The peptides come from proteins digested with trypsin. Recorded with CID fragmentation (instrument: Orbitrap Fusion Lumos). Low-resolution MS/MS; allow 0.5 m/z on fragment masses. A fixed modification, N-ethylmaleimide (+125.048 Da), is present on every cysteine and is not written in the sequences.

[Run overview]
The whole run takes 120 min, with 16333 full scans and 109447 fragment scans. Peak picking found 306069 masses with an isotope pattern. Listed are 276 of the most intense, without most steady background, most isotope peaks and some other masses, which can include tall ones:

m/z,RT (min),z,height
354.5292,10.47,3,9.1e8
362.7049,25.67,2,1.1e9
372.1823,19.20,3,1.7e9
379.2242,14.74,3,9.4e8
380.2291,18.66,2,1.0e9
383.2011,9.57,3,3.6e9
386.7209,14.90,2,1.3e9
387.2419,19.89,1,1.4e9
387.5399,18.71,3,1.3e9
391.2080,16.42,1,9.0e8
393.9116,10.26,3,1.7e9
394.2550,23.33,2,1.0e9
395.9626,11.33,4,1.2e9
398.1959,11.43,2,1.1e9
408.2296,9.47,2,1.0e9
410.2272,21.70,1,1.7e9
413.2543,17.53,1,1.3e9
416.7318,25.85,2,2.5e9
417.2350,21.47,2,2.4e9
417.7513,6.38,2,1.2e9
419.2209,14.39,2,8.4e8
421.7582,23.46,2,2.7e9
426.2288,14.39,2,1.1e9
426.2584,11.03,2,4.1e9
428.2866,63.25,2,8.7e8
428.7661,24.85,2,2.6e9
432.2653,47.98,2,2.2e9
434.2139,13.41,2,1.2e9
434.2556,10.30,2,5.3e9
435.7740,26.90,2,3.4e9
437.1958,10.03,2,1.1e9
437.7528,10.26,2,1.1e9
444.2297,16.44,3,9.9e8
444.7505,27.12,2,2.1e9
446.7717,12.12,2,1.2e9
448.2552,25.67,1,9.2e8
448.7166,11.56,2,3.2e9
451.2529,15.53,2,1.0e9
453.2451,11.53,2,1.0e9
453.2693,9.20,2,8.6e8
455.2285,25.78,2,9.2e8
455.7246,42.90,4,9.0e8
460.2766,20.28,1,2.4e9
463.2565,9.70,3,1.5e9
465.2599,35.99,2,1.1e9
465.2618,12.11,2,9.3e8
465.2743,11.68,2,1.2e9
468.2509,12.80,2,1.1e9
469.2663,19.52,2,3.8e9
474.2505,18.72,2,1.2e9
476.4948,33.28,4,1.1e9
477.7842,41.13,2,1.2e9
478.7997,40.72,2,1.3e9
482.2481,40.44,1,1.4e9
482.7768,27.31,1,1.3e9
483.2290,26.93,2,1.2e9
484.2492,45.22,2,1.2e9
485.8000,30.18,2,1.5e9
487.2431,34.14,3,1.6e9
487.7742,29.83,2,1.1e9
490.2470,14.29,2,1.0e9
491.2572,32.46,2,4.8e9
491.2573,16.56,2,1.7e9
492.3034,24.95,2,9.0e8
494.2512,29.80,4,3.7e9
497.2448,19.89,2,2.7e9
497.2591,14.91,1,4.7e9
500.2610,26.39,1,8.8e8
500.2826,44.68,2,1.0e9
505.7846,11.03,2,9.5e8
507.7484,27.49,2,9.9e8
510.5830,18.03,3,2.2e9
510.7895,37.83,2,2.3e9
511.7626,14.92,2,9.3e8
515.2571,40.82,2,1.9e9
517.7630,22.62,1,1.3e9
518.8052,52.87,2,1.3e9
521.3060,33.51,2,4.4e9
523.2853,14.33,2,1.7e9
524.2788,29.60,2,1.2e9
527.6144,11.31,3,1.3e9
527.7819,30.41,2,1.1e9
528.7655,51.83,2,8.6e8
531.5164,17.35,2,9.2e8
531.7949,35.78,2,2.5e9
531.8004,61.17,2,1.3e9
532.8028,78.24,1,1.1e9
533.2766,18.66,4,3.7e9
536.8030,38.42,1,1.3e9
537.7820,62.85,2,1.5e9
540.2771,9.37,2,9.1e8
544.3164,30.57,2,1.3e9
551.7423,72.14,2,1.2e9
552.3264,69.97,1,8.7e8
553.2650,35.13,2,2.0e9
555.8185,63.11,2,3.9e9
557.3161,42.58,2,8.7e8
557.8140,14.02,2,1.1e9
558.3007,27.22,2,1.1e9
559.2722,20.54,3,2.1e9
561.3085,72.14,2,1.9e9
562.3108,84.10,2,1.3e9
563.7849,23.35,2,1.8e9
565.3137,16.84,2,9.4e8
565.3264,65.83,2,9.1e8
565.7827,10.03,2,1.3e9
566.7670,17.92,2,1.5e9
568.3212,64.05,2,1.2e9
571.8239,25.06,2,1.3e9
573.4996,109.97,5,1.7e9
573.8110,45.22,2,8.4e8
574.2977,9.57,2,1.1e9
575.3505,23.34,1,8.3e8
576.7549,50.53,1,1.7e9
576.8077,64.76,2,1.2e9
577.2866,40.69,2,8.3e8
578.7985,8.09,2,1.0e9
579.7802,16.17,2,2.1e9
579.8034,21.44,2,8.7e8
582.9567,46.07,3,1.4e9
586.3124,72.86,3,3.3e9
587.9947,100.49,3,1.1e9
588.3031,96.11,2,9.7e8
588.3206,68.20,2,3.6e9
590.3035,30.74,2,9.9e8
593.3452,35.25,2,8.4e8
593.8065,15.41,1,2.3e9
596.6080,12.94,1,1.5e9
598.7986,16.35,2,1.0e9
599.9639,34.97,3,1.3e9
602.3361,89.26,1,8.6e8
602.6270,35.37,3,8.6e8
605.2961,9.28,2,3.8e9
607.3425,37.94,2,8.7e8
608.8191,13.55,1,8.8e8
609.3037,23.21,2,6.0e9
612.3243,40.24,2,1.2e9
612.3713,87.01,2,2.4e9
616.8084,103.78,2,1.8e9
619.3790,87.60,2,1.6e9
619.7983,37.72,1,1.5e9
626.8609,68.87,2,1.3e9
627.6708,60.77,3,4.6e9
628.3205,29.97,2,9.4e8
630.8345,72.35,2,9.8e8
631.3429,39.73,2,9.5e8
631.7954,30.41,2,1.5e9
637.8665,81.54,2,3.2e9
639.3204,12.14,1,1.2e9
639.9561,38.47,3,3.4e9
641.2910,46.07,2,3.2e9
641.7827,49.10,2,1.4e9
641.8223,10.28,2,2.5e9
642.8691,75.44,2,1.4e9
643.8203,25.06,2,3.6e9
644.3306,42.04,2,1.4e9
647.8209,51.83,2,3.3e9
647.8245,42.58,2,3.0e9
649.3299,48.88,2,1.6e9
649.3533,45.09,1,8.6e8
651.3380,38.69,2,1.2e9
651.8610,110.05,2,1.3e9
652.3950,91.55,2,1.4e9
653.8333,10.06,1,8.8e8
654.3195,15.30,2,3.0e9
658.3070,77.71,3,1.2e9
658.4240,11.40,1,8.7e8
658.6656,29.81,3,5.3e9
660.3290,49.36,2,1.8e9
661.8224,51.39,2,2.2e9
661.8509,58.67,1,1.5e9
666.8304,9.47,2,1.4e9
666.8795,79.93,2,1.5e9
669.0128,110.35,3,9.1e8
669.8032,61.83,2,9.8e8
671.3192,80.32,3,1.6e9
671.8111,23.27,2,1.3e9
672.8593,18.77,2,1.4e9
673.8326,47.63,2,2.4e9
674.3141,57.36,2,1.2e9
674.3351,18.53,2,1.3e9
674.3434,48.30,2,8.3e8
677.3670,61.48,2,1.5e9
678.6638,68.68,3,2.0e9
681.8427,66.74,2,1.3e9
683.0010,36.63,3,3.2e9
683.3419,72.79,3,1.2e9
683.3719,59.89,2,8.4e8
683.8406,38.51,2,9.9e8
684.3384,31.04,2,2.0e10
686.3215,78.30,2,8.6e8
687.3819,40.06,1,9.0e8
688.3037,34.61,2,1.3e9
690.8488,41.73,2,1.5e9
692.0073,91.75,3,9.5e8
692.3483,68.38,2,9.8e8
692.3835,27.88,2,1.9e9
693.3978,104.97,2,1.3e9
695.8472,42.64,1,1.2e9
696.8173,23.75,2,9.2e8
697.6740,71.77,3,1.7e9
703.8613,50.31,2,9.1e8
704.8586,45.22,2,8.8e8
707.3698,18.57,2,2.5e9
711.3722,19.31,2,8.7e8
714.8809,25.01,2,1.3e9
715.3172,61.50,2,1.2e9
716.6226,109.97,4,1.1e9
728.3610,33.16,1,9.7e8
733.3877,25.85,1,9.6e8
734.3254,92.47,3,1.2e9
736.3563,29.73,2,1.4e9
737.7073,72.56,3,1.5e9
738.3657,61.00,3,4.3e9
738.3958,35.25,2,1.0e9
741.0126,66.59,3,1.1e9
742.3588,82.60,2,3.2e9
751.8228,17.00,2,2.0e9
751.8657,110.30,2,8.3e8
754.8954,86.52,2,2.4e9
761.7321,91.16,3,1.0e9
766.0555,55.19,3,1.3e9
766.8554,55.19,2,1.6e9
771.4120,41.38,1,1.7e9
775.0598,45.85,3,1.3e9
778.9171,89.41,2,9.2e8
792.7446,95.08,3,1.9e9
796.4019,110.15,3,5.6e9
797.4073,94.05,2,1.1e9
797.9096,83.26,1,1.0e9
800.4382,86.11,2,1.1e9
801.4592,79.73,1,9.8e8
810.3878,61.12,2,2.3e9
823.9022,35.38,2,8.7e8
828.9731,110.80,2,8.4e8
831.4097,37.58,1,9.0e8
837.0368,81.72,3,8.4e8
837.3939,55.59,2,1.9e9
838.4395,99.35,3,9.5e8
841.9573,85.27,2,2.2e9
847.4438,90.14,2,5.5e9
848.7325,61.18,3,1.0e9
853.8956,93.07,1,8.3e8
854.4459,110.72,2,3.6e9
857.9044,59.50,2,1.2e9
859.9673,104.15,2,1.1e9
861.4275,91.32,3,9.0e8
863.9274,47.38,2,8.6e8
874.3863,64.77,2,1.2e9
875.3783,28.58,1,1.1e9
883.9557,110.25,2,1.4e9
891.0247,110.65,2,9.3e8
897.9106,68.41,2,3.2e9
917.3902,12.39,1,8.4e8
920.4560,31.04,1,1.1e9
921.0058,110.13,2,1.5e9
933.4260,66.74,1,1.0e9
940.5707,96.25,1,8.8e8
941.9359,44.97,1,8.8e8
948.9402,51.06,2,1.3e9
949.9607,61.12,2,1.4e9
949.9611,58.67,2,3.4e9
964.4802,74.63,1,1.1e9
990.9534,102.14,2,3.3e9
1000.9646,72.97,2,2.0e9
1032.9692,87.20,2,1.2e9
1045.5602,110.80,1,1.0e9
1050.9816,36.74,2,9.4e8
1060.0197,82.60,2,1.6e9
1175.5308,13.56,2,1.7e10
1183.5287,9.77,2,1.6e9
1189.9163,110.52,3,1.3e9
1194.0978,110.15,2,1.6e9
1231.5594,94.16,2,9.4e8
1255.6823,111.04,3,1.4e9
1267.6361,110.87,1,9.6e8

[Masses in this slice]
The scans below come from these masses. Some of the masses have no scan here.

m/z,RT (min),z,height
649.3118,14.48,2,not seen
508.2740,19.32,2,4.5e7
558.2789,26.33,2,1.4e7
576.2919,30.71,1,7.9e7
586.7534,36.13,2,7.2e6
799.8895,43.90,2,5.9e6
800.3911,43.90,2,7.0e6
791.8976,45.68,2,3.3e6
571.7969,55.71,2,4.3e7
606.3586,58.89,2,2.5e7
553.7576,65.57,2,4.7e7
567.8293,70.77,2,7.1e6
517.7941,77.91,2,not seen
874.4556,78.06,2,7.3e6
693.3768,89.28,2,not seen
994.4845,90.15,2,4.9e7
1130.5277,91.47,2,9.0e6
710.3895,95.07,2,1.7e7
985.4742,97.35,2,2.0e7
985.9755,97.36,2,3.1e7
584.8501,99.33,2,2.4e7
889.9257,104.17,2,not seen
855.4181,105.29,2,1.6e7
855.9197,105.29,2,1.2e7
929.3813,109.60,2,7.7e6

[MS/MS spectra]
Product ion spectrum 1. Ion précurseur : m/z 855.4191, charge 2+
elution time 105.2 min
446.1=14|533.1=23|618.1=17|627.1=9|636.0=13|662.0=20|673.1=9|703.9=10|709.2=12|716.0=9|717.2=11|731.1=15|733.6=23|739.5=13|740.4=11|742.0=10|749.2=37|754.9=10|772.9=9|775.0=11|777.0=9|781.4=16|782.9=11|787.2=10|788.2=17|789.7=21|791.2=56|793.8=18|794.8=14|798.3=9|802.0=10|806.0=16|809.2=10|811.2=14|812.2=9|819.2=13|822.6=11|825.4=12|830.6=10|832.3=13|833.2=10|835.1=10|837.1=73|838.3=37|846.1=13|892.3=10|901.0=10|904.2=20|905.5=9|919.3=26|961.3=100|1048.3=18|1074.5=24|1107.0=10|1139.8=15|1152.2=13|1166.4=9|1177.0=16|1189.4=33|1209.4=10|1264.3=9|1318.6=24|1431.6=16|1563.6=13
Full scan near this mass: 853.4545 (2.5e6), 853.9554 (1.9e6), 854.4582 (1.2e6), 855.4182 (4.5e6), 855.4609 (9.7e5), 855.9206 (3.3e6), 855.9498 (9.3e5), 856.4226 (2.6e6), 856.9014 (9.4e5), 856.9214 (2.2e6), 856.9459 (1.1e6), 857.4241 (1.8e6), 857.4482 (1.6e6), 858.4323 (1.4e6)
Ions assigned: 446.1 (y4) | 533.1 (y5) | 618.1 (b5-H2O) | 636.0 (b5) | 731.1 (b6-H2O) | 749.2 (b6) | 788.2 (b7-H2O) | 789.7 (y14 2+) | 791.2 (y7) | 846.1 (prec-H2O 2+) | 904.2 (y8) | 919.3 (b8) | 961.3 (y9) | 1048.3 (b9) | 1074.5 (y10) | 1189.4 (y11) | 1264.3 (b11) | 1431.6 (y13) | 1563.6 (b14)
Possible identities:
- MFLEDLGLEESGLEK [high, 99%]

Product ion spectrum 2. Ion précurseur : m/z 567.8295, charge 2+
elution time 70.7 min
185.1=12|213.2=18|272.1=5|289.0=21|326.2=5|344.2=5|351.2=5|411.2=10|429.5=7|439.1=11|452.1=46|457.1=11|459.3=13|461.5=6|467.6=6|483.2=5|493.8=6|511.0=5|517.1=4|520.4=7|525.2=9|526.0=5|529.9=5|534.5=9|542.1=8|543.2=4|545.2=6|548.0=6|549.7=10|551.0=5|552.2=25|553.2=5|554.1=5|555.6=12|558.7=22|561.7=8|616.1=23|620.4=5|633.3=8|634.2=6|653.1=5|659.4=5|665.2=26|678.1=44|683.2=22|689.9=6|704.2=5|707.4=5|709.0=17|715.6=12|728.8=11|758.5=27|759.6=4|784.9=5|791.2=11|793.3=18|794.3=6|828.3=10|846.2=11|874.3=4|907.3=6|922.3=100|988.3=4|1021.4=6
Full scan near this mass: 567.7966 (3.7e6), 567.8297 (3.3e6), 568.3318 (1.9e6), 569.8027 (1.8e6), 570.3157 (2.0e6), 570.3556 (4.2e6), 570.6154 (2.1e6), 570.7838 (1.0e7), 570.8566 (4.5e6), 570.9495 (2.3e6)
Ions assigned: 289.0 (y3) | 439.1 (b4-H2O) | 452.1 (y4) | 457.1 (b4) | 548.0 (y5-NH3) | 552.2 (b5-H2O) | 553.2 (b5-H2O isotope) | 558.7 (prec-H2O 2+) | 665.2 (b6-H2O) | 678.1 (y6) | 683.2 (b6) | 791.2 (y7) | 828.3 (b7-H2O) | 846.2 (b7) | 988.3 (y9-NH3)
Possible identities:
- ETLILLYGGR [fairly high, 90%]

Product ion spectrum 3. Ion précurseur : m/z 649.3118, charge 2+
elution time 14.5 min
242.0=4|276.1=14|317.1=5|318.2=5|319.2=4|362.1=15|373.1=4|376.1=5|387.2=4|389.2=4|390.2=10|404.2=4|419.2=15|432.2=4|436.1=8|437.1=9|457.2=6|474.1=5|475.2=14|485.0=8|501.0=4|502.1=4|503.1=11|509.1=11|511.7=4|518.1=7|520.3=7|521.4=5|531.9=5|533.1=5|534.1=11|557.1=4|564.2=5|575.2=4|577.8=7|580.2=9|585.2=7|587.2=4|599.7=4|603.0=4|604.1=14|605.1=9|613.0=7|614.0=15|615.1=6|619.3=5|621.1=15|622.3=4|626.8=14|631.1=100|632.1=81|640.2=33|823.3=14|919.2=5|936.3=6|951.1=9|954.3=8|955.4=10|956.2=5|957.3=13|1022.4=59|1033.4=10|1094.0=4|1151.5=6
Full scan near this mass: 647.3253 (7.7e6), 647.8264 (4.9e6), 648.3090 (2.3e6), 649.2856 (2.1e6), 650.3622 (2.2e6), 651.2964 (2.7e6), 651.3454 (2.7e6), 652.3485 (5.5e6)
Ions assigned: 276.1 (b2) | 362.1 (y3) | 457.2 (b4-H2O) | 475.2 (b4) | 509.1 (y4) | 511.7 (y9 2+) | 580.2 (y5) | 640.2 (prec-H2O 2+) | 823.3 (y7) | 919.2 (b8-NH3) | 936.3 (b8) | 1022.4 (y9) | 1151.5 (b10)
Possible identities:
- FQAQNEAFSQK [high, 99%]

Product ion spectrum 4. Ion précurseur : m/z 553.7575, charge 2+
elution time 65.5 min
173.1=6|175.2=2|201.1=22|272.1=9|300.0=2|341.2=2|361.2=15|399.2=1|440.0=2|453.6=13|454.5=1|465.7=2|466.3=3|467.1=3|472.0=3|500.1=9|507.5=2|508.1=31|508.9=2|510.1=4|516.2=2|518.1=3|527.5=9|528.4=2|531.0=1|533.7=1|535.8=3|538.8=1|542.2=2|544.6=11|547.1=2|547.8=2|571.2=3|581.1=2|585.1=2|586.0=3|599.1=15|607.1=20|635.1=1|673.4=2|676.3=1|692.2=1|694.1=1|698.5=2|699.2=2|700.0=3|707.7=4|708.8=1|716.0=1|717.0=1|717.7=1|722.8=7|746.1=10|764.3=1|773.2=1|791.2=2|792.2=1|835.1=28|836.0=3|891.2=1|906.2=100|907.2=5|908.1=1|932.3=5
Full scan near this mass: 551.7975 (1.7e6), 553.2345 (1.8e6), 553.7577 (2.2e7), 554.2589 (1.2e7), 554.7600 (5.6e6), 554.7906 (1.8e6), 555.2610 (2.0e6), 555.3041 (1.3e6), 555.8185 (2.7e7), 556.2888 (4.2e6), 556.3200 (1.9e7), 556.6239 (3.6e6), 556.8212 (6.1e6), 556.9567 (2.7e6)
Ions assigned: 173.1 (a2) | 201.1 (b2) | 272.1 (b3) | 361.2 (y2) | 453.6 (y6 2+) | 472.0 (a4) | 500.1 (b4) | 508.1 (y3) | 518.1 (y7 2+) | 544.6 (prec-H2O 2+) | 571.2 (a5) | 581.1 (b5-H2O) | 599.1 (b5) | 607.1 (y4) | 746.1 (b6) | 835.1 (y5) | 836.0 (y5 isotope) | 906.2 (y6) | 907.2 (y6 isotope) | 932.3 (b7)
Possible identities:
- AEACVFWR [high, 99%]

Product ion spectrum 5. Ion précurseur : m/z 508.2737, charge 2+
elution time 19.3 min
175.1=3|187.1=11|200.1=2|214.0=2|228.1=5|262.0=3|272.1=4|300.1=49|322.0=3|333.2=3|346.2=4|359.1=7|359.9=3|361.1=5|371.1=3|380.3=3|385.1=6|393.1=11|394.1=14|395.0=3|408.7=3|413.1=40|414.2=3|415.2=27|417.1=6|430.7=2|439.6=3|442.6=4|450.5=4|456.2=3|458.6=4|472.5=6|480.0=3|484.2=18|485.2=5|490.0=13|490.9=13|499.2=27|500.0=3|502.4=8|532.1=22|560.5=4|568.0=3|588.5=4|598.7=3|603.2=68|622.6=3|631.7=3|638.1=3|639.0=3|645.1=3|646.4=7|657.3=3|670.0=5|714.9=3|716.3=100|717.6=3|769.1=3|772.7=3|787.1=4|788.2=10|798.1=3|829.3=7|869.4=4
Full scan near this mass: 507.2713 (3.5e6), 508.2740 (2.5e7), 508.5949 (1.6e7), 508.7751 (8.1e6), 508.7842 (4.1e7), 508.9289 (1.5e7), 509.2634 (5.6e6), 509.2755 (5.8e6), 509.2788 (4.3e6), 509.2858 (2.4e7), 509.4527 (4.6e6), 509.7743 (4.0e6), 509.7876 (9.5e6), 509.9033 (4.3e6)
Ions assigned: 187.1 (b2) | 272.1 (a3) | 300.1 (b3) | 346.2 (y3) | 385.1 (a4) | 413.1 (b4) | 414.2 (b4 isotope) | 415.2 (y8 2+) | 417.1 (y4) | 484.2 (b5) | 485.2 (b5 isotope) | 499.2 (prec-H2O 2+) | 532.1 (y5) | 603.2 (y6) | 716.3 (y7) | 869.4 (b9)
Possible identities:
- DAILADAQAK [high, 99%]

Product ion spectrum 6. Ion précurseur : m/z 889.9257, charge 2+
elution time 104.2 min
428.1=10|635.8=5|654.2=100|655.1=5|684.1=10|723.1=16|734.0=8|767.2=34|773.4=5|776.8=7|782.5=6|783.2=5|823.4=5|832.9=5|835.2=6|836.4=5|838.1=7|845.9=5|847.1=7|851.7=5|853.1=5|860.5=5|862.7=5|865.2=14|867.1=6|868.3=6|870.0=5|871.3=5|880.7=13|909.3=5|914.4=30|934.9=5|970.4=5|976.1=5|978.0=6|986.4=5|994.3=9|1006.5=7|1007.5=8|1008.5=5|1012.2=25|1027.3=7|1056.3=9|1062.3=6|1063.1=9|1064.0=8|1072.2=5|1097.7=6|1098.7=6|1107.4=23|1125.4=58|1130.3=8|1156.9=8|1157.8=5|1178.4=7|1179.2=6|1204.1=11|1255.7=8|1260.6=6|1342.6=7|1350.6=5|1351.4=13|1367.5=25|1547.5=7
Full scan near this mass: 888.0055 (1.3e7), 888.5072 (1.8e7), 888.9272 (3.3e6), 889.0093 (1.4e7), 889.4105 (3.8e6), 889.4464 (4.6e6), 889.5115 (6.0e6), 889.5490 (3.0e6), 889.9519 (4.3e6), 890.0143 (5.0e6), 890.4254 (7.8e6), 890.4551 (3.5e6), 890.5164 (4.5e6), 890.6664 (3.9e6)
Ions assigned: 428.1 (y4) | 654.2 (y6) | 655.1 (y6 isotope) | 734.0 (b6-H2O) | 767.2 (y7) | 865.2 (b7) | 880.7 (prec-H2O 2+) | 914.4 (y8) | 994.3 (b8-H2O) | 1012.2 (b8) | 1107.4 (b9-H2O) | 1125.4 (b9) | 1255.7 (y10) | 1342.6 (y11) | 1351.4 (b11) | 1547.5 (b13)
Possible identities:
- SGEYSCIFLPEPVGR [high, 99%]

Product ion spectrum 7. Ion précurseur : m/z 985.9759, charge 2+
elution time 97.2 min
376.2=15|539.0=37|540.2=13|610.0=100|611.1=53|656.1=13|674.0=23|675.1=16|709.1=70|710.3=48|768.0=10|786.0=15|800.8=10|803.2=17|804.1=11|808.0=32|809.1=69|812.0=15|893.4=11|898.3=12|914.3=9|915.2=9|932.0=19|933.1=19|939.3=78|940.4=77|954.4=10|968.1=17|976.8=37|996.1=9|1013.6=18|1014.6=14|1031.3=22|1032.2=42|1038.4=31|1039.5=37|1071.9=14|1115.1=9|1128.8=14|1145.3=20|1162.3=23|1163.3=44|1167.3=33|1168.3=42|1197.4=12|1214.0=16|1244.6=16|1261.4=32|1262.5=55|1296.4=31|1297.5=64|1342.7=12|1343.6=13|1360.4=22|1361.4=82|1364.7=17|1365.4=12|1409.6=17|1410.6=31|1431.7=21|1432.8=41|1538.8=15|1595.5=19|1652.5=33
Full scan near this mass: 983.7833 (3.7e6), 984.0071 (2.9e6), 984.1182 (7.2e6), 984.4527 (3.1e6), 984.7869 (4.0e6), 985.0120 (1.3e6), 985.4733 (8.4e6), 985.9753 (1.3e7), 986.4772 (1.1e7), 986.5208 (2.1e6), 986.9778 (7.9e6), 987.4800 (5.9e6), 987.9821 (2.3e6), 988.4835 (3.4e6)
Ions assigned: 376.2 (y4) | 539.0 (y5) | 540.2 (y5 isotope) | 610.0 (y6) | 611.1 (y6 isotope) | 656.1 (b6-H2O) | 674.0 (b6) | 709.1 (y7) | 786.0 (b7-NH3) | 803.2 (b7) | 804.1 (b7 isotope) | 808.0 (y8) | 914.3 (b8-H2O) | 915.2 (b8-NH3) | 932.0 (b8) | 939.3 (y9) | 1031.3 (b9) | 1038.4 (y10) | 1145.3 (b10-NH3) | 1162.3 (b10) | 1167.3 (y11) | 1261.4 (b11) | 1296.4 (y12) | 1360.4 (b12) | 1409.6 (y13)
Possible identities:
- SDTEQLEEVMVVAYGTAK via the M+1 peak [high, 99%]

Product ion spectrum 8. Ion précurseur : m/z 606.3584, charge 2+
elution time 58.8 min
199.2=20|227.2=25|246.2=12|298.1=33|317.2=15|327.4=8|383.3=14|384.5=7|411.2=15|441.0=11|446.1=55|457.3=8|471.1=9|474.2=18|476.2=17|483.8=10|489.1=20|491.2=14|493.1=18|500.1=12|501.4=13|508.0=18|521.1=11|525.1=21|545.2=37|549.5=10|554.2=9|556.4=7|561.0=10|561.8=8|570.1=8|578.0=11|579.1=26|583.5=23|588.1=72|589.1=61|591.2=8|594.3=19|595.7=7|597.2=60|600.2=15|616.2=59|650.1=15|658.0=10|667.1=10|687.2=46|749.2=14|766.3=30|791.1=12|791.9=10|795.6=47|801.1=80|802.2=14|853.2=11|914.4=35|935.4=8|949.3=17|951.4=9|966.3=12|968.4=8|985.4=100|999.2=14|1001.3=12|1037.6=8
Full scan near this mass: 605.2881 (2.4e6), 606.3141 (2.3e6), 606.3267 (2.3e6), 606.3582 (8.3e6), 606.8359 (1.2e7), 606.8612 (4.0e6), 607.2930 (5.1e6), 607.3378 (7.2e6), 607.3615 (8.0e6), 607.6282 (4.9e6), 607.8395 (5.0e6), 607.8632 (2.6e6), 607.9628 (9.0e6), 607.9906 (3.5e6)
Ions assigned: 227.2 (b2) | 298.1 (b3) | 317.2 (y3) | 411.2 (b4) | 446.1 (y4) | 525.1 (b5) | 545.2 (y5) | 597.2 (prec-H2O 2+) | 616.2 (y6) | 687.2 (y7) | 766.3 (b8) | 914.4 (y9) | 966.3 (b10) | 968.4 (y10-NH3) | 985.4 (y10) | 1037.6 (b11)
Possible identities:
- ILALNAAVEAAR [high, 99%]

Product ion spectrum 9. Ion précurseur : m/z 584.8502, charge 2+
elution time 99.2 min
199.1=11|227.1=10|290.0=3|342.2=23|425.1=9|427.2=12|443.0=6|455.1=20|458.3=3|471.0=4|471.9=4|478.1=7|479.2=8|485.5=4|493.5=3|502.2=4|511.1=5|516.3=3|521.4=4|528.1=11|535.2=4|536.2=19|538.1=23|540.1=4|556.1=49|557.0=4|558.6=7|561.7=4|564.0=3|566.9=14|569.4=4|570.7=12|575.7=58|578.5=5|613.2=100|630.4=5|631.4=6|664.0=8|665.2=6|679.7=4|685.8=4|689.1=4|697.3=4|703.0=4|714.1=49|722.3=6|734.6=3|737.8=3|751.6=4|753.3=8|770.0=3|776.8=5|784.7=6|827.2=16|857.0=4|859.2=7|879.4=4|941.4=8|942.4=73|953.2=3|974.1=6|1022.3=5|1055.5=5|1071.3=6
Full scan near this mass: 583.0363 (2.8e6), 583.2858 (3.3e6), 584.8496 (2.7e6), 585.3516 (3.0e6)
Ions assigned: no ion series assigned
Possible identities: none found

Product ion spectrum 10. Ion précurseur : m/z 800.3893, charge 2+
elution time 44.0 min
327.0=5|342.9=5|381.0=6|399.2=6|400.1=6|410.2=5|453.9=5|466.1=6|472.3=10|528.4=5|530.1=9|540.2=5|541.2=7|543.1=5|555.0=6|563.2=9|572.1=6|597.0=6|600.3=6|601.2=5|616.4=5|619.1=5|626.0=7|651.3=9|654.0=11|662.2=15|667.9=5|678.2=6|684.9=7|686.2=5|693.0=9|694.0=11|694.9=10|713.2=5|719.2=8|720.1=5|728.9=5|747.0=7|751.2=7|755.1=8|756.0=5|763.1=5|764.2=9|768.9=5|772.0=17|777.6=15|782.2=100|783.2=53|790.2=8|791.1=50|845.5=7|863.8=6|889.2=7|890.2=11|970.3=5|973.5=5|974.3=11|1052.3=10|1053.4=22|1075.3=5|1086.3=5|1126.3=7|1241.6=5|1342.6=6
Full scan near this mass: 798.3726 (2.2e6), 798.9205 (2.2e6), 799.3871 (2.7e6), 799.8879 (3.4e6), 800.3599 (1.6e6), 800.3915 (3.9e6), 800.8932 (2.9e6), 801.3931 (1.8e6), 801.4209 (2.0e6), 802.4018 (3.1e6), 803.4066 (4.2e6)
Ions assigned: 530.1 (b5-NH3) | 600.3 (y6-H2O) | 662.2 (y13-H2O 2+) | 693.0 (b6-NH3) | 719.2 (y7) | 790.2 (y8) | 791.1 (prec-H2O 2+) | 889.2 (y9) | 1052.3 (y10)
Possible identities:
- QETGMYVATEVATAK via the M+1 peak [low, 60%]

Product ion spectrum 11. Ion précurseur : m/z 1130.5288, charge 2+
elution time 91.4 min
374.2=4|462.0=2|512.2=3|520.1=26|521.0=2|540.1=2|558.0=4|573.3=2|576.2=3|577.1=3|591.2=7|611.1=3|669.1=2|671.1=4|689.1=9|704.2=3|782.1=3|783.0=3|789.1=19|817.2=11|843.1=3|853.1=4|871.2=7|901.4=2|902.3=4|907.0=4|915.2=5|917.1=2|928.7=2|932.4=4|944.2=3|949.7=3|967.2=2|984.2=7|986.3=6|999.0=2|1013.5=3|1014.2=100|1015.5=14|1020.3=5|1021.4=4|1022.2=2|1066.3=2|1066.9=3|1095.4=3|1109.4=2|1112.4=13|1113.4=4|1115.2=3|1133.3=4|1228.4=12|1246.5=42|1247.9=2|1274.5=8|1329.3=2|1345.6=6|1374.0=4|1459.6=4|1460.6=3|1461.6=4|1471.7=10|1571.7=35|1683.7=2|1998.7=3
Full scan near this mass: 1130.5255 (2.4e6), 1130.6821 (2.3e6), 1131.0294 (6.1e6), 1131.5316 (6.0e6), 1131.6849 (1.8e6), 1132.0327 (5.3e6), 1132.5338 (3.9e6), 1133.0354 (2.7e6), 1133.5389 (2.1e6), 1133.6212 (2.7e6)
Ions assigned: 374.2 (y3-NH3) | 462.0 (y4) | 671.1 (b8-H2O) | 689.1 (b8) | 789.1 (y7) | 915.2 (b10) | 917.1 (y8) | 986.3 (b11) | 1014.2 (y9) | 1109.4 (y10-H2O) | 1133.3 (b12) | 1228.4 (b13-H2O) | 1246.5 (b13) | 1274.5 (y11) | 1345.6 (y12) | 1471.7 (b15) | 1571.7 (y14) | 1683.7 (b17) | 1998.7 (b20)
Possible identities:
- AFIDGGGAPEAFIPQPDDAESR [high, 99%]

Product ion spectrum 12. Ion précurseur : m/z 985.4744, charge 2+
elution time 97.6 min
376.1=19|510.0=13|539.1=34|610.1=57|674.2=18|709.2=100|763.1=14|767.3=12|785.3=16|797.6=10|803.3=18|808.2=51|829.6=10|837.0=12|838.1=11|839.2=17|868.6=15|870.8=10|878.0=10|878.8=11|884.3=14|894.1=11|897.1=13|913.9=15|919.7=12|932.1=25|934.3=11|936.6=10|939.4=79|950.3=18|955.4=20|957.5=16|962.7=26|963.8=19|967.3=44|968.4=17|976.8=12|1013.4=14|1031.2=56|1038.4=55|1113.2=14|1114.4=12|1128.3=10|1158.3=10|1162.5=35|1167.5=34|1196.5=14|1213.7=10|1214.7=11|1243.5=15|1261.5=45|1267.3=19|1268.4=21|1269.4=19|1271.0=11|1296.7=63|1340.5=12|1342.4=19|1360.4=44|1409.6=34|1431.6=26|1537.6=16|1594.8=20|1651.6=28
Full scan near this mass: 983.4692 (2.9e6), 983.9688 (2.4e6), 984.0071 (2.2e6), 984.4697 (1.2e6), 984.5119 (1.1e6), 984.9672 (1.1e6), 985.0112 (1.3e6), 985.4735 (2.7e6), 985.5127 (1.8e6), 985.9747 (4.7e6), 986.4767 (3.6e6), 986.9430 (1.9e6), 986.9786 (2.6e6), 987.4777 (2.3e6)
Ions assigned: 376.1 (y4) | 539.1 (y5) | 610.1 (y6) | 674.2 (b6) | 709.2 (y7) | 785.3 (b7-H2O) | 803.3 (b7) | 808.2 (y8) | 884.3 (y16 2+) | 932.1 (b8) | 939.4 (y9) | 1013.4 (b9-H2O) | 1031.2 (b9) | 1038.4 (y10) | 1162.5 (b10) | 1167.5 (y11) | 1243.5 (b11-H2O) | 1261.5 (b11) | 1296.7 (y12) | 1342.4 (b12-H2O) | 1360.4 (b12) | 1409.6 (y13) | 1431.6 (b13) | 1537.6 (y14) | 1594.8 (b14) | 1651.6 (b15)
Possible identities:
- SDTEQLEEVMVVAYGTAK [high, 99%]

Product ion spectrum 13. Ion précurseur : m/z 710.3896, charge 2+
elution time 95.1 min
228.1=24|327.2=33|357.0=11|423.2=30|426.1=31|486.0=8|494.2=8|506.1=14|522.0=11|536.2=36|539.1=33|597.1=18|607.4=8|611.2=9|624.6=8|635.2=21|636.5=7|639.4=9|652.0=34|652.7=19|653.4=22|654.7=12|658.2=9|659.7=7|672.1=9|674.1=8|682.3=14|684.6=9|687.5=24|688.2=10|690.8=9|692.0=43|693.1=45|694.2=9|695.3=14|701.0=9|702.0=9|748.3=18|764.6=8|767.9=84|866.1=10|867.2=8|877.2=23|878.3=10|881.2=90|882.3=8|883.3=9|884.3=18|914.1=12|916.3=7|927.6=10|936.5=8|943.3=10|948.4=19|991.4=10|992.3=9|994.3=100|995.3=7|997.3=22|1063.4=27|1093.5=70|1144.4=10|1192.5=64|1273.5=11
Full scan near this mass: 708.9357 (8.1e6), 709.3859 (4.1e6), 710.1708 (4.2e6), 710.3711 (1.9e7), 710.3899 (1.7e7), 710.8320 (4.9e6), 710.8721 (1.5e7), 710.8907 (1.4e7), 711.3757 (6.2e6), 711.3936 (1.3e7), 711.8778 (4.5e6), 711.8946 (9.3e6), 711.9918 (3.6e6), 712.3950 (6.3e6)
Ions assigned: 228.1 (b2) | 357.0 (b3) | 423.2 (y3) | 536.2 (y4) | 635.2 (y5) | 653.4 (y11 2+) | 672.1 (b6) | 748.3 (y6) | 884.3 (b8) | 948.4 (y8) | 997.3 (b9) | 1063.4 (y9) | 1192.5 (y10) | 1273.5 (b11)
Possible identities:
- NLEDAELVIYLK [high, 99%]

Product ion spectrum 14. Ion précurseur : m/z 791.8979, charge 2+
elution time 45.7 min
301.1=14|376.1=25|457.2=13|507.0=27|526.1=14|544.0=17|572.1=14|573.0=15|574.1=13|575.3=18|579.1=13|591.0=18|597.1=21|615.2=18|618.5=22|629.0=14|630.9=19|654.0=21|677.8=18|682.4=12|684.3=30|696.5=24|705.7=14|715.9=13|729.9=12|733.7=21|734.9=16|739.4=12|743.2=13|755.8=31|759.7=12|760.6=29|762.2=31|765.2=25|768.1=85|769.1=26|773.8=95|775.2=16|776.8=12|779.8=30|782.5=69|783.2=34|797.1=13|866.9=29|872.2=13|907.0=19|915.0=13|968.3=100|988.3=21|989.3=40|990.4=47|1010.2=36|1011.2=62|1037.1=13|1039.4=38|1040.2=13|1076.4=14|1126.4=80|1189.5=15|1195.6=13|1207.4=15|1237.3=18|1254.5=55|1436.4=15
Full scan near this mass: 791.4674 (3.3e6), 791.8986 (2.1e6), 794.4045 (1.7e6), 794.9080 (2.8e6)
Ions assigned: 301.1 (a4) | 376.1 (y3) | 457.2 (b5) | 507.0 (y4) | 526.1 (b6-H2O) | 597.1 (b7-H2O) | 615.2 (b7) | 705.7 (y13 2+) | 768.1 (y6) | 769.1 (y6 isotope) | 782.5 (prec-H2O 2+) | 968.3 (y8) | 1039.4 (y9) | 1040.2 (y9 isotope) | 1076.4 (b11) | 1126.4 (y10) | 1189.5 (b12-H2O) | 1207.4 (b12) | 1254.5 (y11) | 1436.4 (b14)
Possible identities:
- TAGVQSATVNFMTQK [high, 99%]

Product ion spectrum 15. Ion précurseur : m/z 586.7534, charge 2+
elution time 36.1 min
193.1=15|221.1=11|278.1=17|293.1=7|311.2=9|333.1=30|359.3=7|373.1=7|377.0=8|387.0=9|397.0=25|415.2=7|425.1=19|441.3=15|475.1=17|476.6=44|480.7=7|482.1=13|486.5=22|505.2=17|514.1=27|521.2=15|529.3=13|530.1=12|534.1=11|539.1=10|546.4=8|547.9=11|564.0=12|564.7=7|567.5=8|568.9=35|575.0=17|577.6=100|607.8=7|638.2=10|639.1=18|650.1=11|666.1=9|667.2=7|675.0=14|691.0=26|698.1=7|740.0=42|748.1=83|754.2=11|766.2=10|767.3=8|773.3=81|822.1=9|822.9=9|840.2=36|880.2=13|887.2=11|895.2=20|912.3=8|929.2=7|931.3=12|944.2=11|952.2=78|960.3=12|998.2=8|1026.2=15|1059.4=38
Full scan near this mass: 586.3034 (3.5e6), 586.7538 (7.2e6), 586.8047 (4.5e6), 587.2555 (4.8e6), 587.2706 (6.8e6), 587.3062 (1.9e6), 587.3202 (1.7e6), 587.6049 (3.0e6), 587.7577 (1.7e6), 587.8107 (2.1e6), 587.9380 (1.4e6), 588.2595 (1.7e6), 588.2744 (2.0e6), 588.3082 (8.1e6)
Ions assigned: 193.1 (a2) | 221.1 (b2) | 278.1 (b3) | 333.1 (y2) | 397.0 (a4) | 425.1 (b4) | 476.6 (y9 2+) | 482.1 (b5) | 505.2 (y4) | 539.1 (b6) | 577.6 (prec-H2O 2+) | 650.1 (b7-H2O) | 691.0 (y6) | 748.1 (y7) | 822.1 (b9-H2O) | 840.2 (b9) | 895.2 (y8) | 952.2 (y9) | 1026.2 (b10)
Possible identities:
- GYGFGGEGDWK [high, 99%]

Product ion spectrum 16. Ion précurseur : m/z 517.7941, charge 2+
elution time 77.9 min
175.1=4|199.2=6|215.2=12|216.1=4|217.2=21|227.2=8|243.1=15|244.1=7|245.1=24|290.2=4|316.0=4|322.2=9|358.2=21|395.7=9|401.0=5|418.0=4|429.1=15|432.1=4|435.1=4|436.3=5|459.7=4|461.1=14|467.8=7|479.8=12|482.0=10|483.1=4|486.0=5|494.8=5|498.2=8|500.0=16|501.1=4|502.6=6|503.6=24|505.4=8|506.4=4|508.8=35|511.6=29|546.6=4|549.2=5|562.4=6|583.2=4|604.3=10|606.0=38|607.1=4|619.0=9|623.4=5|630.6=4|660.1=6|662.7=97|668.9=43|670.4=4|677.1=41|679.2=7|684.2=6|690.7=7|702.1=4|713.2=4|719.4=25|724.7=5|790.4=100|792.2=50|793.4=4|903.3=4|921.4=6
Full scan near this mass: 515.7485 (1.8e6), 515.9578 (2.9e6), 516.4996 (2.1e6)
Ions assigned: 175.1 (y1) | 217.2 (a2) | 227.2 (b2-H2O) | 245.1 (b2) | 322.2 (y2) | 358.2 (b3) | 395.7 (y7 2+) | 429.1 (b4) | 435.1 (y3) | 508.8 (prec-H2O 2+) | 549.2 (y4) | 583.2 (b6-NH3) | 606.0 (y5) | 607.1 (y5 isotope) | 677.1 (y6) | 790.4 (y7) | 903.3 (y8)
Possible identities:
- MLLAGNLFR [high, 99%]

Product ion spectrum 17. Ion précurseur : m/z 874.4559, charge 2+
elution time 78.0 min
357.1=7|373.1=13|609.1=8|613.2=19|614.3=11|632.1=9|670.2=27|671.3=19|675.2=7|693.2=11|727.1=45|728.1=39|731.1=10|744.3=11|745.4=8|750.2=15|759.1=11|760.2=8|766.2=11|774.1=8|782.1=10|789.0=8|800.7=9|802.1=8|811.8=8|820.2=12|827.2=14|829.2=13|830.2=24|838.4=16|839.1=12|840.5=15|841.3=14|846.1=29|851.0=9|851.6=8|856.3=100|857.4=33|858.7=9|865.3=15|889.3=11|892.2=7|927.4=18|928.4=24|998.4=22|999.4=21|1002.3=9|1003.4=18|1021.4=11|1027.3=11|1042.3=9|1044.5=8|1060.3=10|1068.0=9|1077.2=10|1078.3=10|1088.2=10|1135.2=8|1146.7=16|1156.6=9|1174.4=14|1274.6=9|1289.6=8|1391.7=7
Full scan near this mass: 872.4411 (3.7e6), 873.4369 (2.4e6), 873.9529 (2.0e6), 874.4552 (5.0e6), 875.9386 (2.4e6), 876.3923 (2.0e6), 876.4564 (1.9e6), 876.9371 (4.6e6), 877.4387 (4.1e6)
Ions assigned: 373.1 (b4) | 613.2 (y5) | 670.2 (y6) | 727.1 (y7) | 731.1 (b8-H2O) | 789.0 (y16 2+) | 820.2 (b9) | 840.5 (y8) | 889.3 (b10-H2O) | 927.4 (y9) | 998.4 (y10) | 1002.3 (b11-H2O)
Possible identities:
- VASDTGAFASLGGPVLER via the M+1 peak [high, 99%]

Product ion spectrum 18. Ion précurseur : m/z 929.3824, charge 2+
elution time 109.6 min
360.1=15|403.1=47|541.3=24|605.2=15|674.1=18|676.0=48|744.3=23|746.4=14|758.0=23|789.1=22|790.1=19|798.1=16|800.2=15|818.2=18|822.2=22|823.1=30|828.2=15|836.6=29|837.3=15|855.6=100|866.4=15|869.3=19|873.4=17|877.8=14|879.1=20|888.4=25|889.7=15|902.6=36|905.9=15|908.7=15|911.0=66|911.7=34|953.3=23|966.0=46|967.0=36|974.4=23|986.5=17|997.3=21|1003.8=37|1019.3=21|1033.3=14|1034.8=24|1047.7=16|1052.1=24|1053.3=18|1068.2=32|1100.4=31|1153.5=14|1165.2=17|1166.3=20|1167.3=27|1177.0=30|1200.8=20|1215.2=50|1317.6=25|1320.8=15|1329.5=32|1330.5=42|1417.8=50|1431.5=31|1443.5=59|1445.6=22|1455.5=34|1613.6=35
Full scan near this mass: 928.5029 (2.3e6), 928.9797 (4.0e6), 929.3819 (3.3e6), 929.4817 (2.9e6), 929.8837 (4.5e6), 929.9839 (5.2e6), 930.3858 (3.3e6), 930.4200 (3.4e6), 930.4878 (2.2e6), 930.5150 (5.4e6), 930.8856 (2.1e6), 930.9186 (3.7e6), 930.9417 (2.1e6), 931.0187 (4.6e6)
Ions assigned: 403.1 (y2) | 605.2 (y4) | 676.0 (y5) | 855.6 (y13 2+) | 1100.4 (y8) | 1215.2 (y9) | 1443.5 (y10) | 1455.5 (b12) | 1613.6 (y12)
Possible identities:
- FPGLCDYNFASDCR [high, 99%]

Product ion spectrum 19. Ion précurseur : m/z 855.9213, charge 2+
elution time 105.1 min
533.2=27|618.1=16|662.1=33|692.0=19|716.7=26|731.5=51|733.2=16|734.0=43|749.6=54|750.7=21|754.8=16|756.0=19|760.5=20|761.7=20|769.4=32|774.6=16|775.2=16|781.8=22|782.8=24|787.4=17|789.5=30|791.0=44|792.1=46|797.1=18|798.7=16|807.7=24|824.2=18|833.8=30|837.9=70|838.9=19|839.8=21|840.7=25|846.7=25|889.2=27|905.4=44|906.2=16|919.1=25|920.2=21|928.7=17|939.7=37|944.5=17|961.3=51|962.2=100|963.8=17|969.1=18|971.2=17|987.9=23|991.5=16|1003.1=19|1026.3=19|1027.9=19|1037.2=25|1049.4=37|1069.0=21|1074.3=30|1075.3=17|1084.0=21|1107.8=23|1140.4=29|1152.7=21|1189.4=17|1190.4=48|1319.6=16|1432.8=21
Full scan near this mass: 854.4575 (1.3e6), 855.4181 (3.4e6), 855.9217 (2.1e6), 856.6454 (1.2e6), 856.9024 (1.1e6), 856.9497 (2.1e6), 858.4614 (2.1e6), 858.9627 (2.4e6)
Ions assigned: 533.2 (y5) | 618.1 (b5-H2O) | 662.1 (y6) | 791.0 (y7) | 919.1 (b8) | 961.3 (y9) | 1074.3 (y10) | 1075.3 (y10 isotope) | 1189.4 (y11)
Possible identities:
- MFLEDLGLEESGLEK via the M+1 peak [high, 99%]

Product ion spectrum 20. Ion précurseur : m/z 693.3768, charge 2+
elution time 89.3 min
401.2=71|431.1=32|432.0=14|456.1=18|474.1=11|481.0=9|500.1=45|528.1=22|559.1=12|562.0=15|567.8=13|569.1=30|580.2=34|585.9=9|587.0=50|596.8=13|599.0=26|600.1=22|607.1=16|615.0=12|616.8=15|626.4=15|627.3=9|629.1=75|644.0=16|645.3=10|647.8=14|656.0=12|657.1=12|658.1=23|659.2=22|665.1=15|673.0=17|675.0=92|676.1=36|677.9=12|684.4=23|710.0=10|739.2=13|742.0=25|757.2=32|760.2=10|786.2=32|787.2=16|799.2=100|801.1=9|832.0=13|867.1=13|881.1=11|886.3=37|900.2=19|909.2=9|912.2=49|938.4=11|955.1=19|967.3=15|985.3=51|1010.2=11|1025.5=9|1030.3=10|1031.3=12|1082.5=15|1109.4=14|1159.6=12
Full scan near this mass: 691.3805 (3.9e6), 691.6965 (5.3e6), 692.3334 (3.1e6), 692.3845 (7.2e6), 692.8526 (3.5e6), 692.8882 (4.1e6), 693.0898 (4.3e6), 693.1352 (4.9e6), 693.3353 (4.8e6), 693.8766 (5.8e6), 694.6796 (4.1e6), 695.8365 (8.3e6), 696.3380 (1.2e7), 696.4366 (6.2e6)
Ions assigned: 401.2 (y3) | 456.1 (b5-H2O) | 474.1 (b5) | 500.1 (y4) | 569.1 (b6-H2O) | 587.0 (b6) | 607.1 (y11 2+) | 629.1 (y5) | 644.0 (b7) | 684.4 (prec-H2O 2+) | 739.2 (b8-H2O) | 742.0 (y6) | 757.2 (b8) | 799.2 (y7) | 886.3 (b9) | 912.2 (y8) | 967.3 (b10-H2O) | 985.3 (b10) | 1025.5 (y9) | 1082.5 (y10 or b11)
Possible identities:
- TAMGLLGIEVPER [high, 99%]

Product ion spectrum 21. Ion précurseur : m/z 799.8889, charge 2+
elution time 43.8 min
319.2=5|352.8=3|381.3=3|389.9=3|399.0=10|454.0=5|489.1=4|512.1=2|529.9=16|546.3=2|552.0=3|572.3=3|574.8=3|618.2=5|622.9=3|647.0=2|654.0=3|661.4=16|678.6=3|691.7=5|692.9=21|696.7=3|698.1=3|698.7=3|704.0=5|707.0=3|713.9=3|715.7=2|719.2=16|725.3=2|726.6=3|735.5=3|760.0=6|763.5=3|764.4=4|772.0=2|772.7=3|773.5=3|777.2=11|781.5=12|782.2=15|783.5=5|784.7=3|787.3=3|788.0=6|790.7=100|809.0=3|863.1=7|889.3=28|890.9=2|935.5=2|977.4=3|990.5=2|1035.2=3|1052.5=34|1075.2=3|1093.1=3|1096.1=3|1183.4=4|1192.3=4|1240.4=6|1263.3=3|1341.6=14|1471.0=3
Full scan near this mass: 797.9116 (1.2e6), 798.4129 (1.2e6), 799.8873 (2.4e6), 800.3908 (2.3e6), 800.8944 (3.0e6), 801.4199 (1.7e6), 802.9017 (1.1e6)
Ions assigned: 399.0 (b4-NH3) | 489.1 (y5) | 529.9 (b5-NH3) | 618.2 (y6) | 719.2 (y7) | 790.7 (prec-H2O 2+) | 863.1 (b8-NH3) | 889.3 (y9) | 1052.5 (y10) | 1183.4 (y11) | 1192.3 (b11-NH3) | 1240.4 (y12) | 1341.6 (y13)
Possible identities:
- QETGMYVATEVATAK [high, 99%]

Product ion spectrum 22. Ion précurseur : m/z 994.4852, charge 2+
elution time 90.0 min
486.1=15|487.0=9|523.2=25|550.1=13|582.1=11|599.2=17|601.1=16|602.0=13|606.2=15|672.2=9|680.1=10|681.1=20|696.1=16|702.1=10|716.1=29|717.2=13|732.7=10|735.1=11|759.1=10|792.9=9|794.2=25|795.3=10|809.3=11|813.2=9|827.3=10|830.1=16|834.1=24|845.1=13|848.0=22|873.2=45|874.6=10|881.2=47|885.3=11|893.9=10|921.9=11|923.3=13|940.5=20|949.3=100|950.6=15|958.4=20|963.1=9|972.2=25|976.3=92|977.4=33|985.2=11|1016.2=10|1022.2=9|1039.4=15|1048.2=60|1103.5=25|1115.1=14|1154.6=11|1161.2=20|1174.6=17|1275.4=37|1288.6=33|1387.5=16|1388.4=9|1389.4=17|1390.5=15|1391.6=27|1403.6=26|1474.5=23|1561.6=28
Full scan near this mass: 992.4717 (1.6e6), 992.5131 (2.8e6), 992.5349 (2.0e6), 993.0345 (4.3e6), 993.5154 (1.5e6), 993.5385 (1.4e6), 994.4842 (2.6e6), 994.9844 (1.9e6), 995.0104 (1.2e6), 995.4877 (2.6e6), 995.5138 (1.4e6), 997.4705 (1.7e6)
Ions assigned: 486.1 (a5) | 606.2 (y5) | 827.3 (b8) | 834.1 (y6) | 881.2 (y15 2+) | 940.5 (b9) | 949.3 (y7) | 1039.4 (b10) | 1048.2 (y8) | 1154.6 (b11) | 1161.2 (y9) | 1275.4 (y10) | 1403.6 (y11) | 1474.5 (y12) | 1561.6 (y13)
Possible identities:
- LISLSAQNLVDCSNEEK [high, 99%]

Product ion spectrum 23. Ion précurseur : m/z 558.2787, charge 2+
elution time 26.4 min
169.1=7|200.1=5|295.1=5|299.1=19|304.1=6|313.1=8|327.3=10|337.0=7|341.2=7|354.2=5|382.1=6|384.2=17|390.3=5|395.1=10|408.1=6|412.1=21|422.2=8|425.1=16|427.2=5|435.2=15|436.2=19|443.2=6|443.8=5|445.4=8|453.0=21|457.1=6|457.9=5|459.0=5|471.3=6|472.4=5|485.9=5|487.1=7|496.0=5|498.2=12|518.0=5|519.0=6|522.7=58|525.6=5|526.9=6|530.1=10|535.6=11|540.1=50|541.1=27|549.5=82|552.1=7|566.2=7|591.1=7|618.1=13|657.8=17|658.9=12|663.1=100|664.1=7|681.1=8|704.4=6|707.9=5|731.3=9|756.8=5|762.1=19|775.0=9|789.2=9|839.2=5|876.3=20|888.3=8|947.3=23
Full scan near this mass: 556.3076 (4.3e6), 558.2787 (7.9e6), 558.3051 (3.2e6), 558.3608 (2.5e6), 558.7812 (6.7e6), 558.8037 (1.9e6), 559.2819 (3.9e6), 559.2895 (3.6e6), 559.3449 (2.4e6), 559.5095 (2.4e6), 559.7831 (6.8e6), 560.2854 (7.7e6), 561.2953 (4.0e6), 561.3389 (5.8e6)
Ions assigned: 169.1 (b2) | 304.1 (y2) | 337.0 (b4-NH3) | 425.1 (a5) | 435.2 (y3 or b5-H2O) | 436.2 (b5-NH3) | 453.0 (b5) | 522.7 (y9 2+) | 549.5 (prec-H2O 2+) | 566.2 (b6) | 663.1 (y5) | 681.1 (b7) | 762.1 (y6) | 876.3 (y7) | 947.3 (y8)
Possible identities:
- APANVIDMER [high, 99%]

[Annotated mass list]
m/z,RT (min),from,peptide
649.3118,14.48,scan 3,FQAQNEAFSQK
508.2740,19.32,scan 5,DAILADAQAK
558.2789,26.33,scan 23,APANVIDMER
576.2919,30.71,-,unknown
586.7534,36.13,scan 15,GYGFGGEGDWK
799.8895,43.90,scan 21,QETGMYVATEVATAK
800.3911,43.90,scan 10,QETGMYVATEVATAK via the M+1 peak (uncertain)
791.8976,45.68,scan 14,TAGVQSATVNFMTQK
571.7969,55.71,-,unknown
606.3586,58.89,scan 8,ILALNAAVEAAR
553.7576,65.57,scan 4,AEACVFWR
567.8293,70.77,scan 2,ETLILLYGGR
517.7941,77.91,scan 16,MLLAGNLFR
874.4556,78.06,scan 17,VASDTGAFASLGGPVLER via the M+1 peak
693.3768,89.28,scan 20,TAMGLLGIEVPER
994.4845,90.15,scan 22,LISLSAQNLVDCSNEEK
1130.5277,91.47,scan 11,AFIDGGGAPEAFIPQPDDAESR
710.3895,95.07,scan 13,NLEDAELVIYLK
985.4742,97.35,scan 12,SDTEQLEEVMVVAYGTAK
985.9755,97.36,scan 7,SDTEQLEEVMVVAYGTAK via the M+1 peak
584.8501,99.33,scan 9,unknown
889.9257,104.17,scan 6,SGEYSCIFLPEPVGR
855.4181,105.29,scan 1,MFLEDLGLEESGLEK
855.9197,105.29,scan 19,MFLEDLGLEESGLEK via the M+1 peak
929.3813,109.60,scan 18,FPGLCDYNFASDCR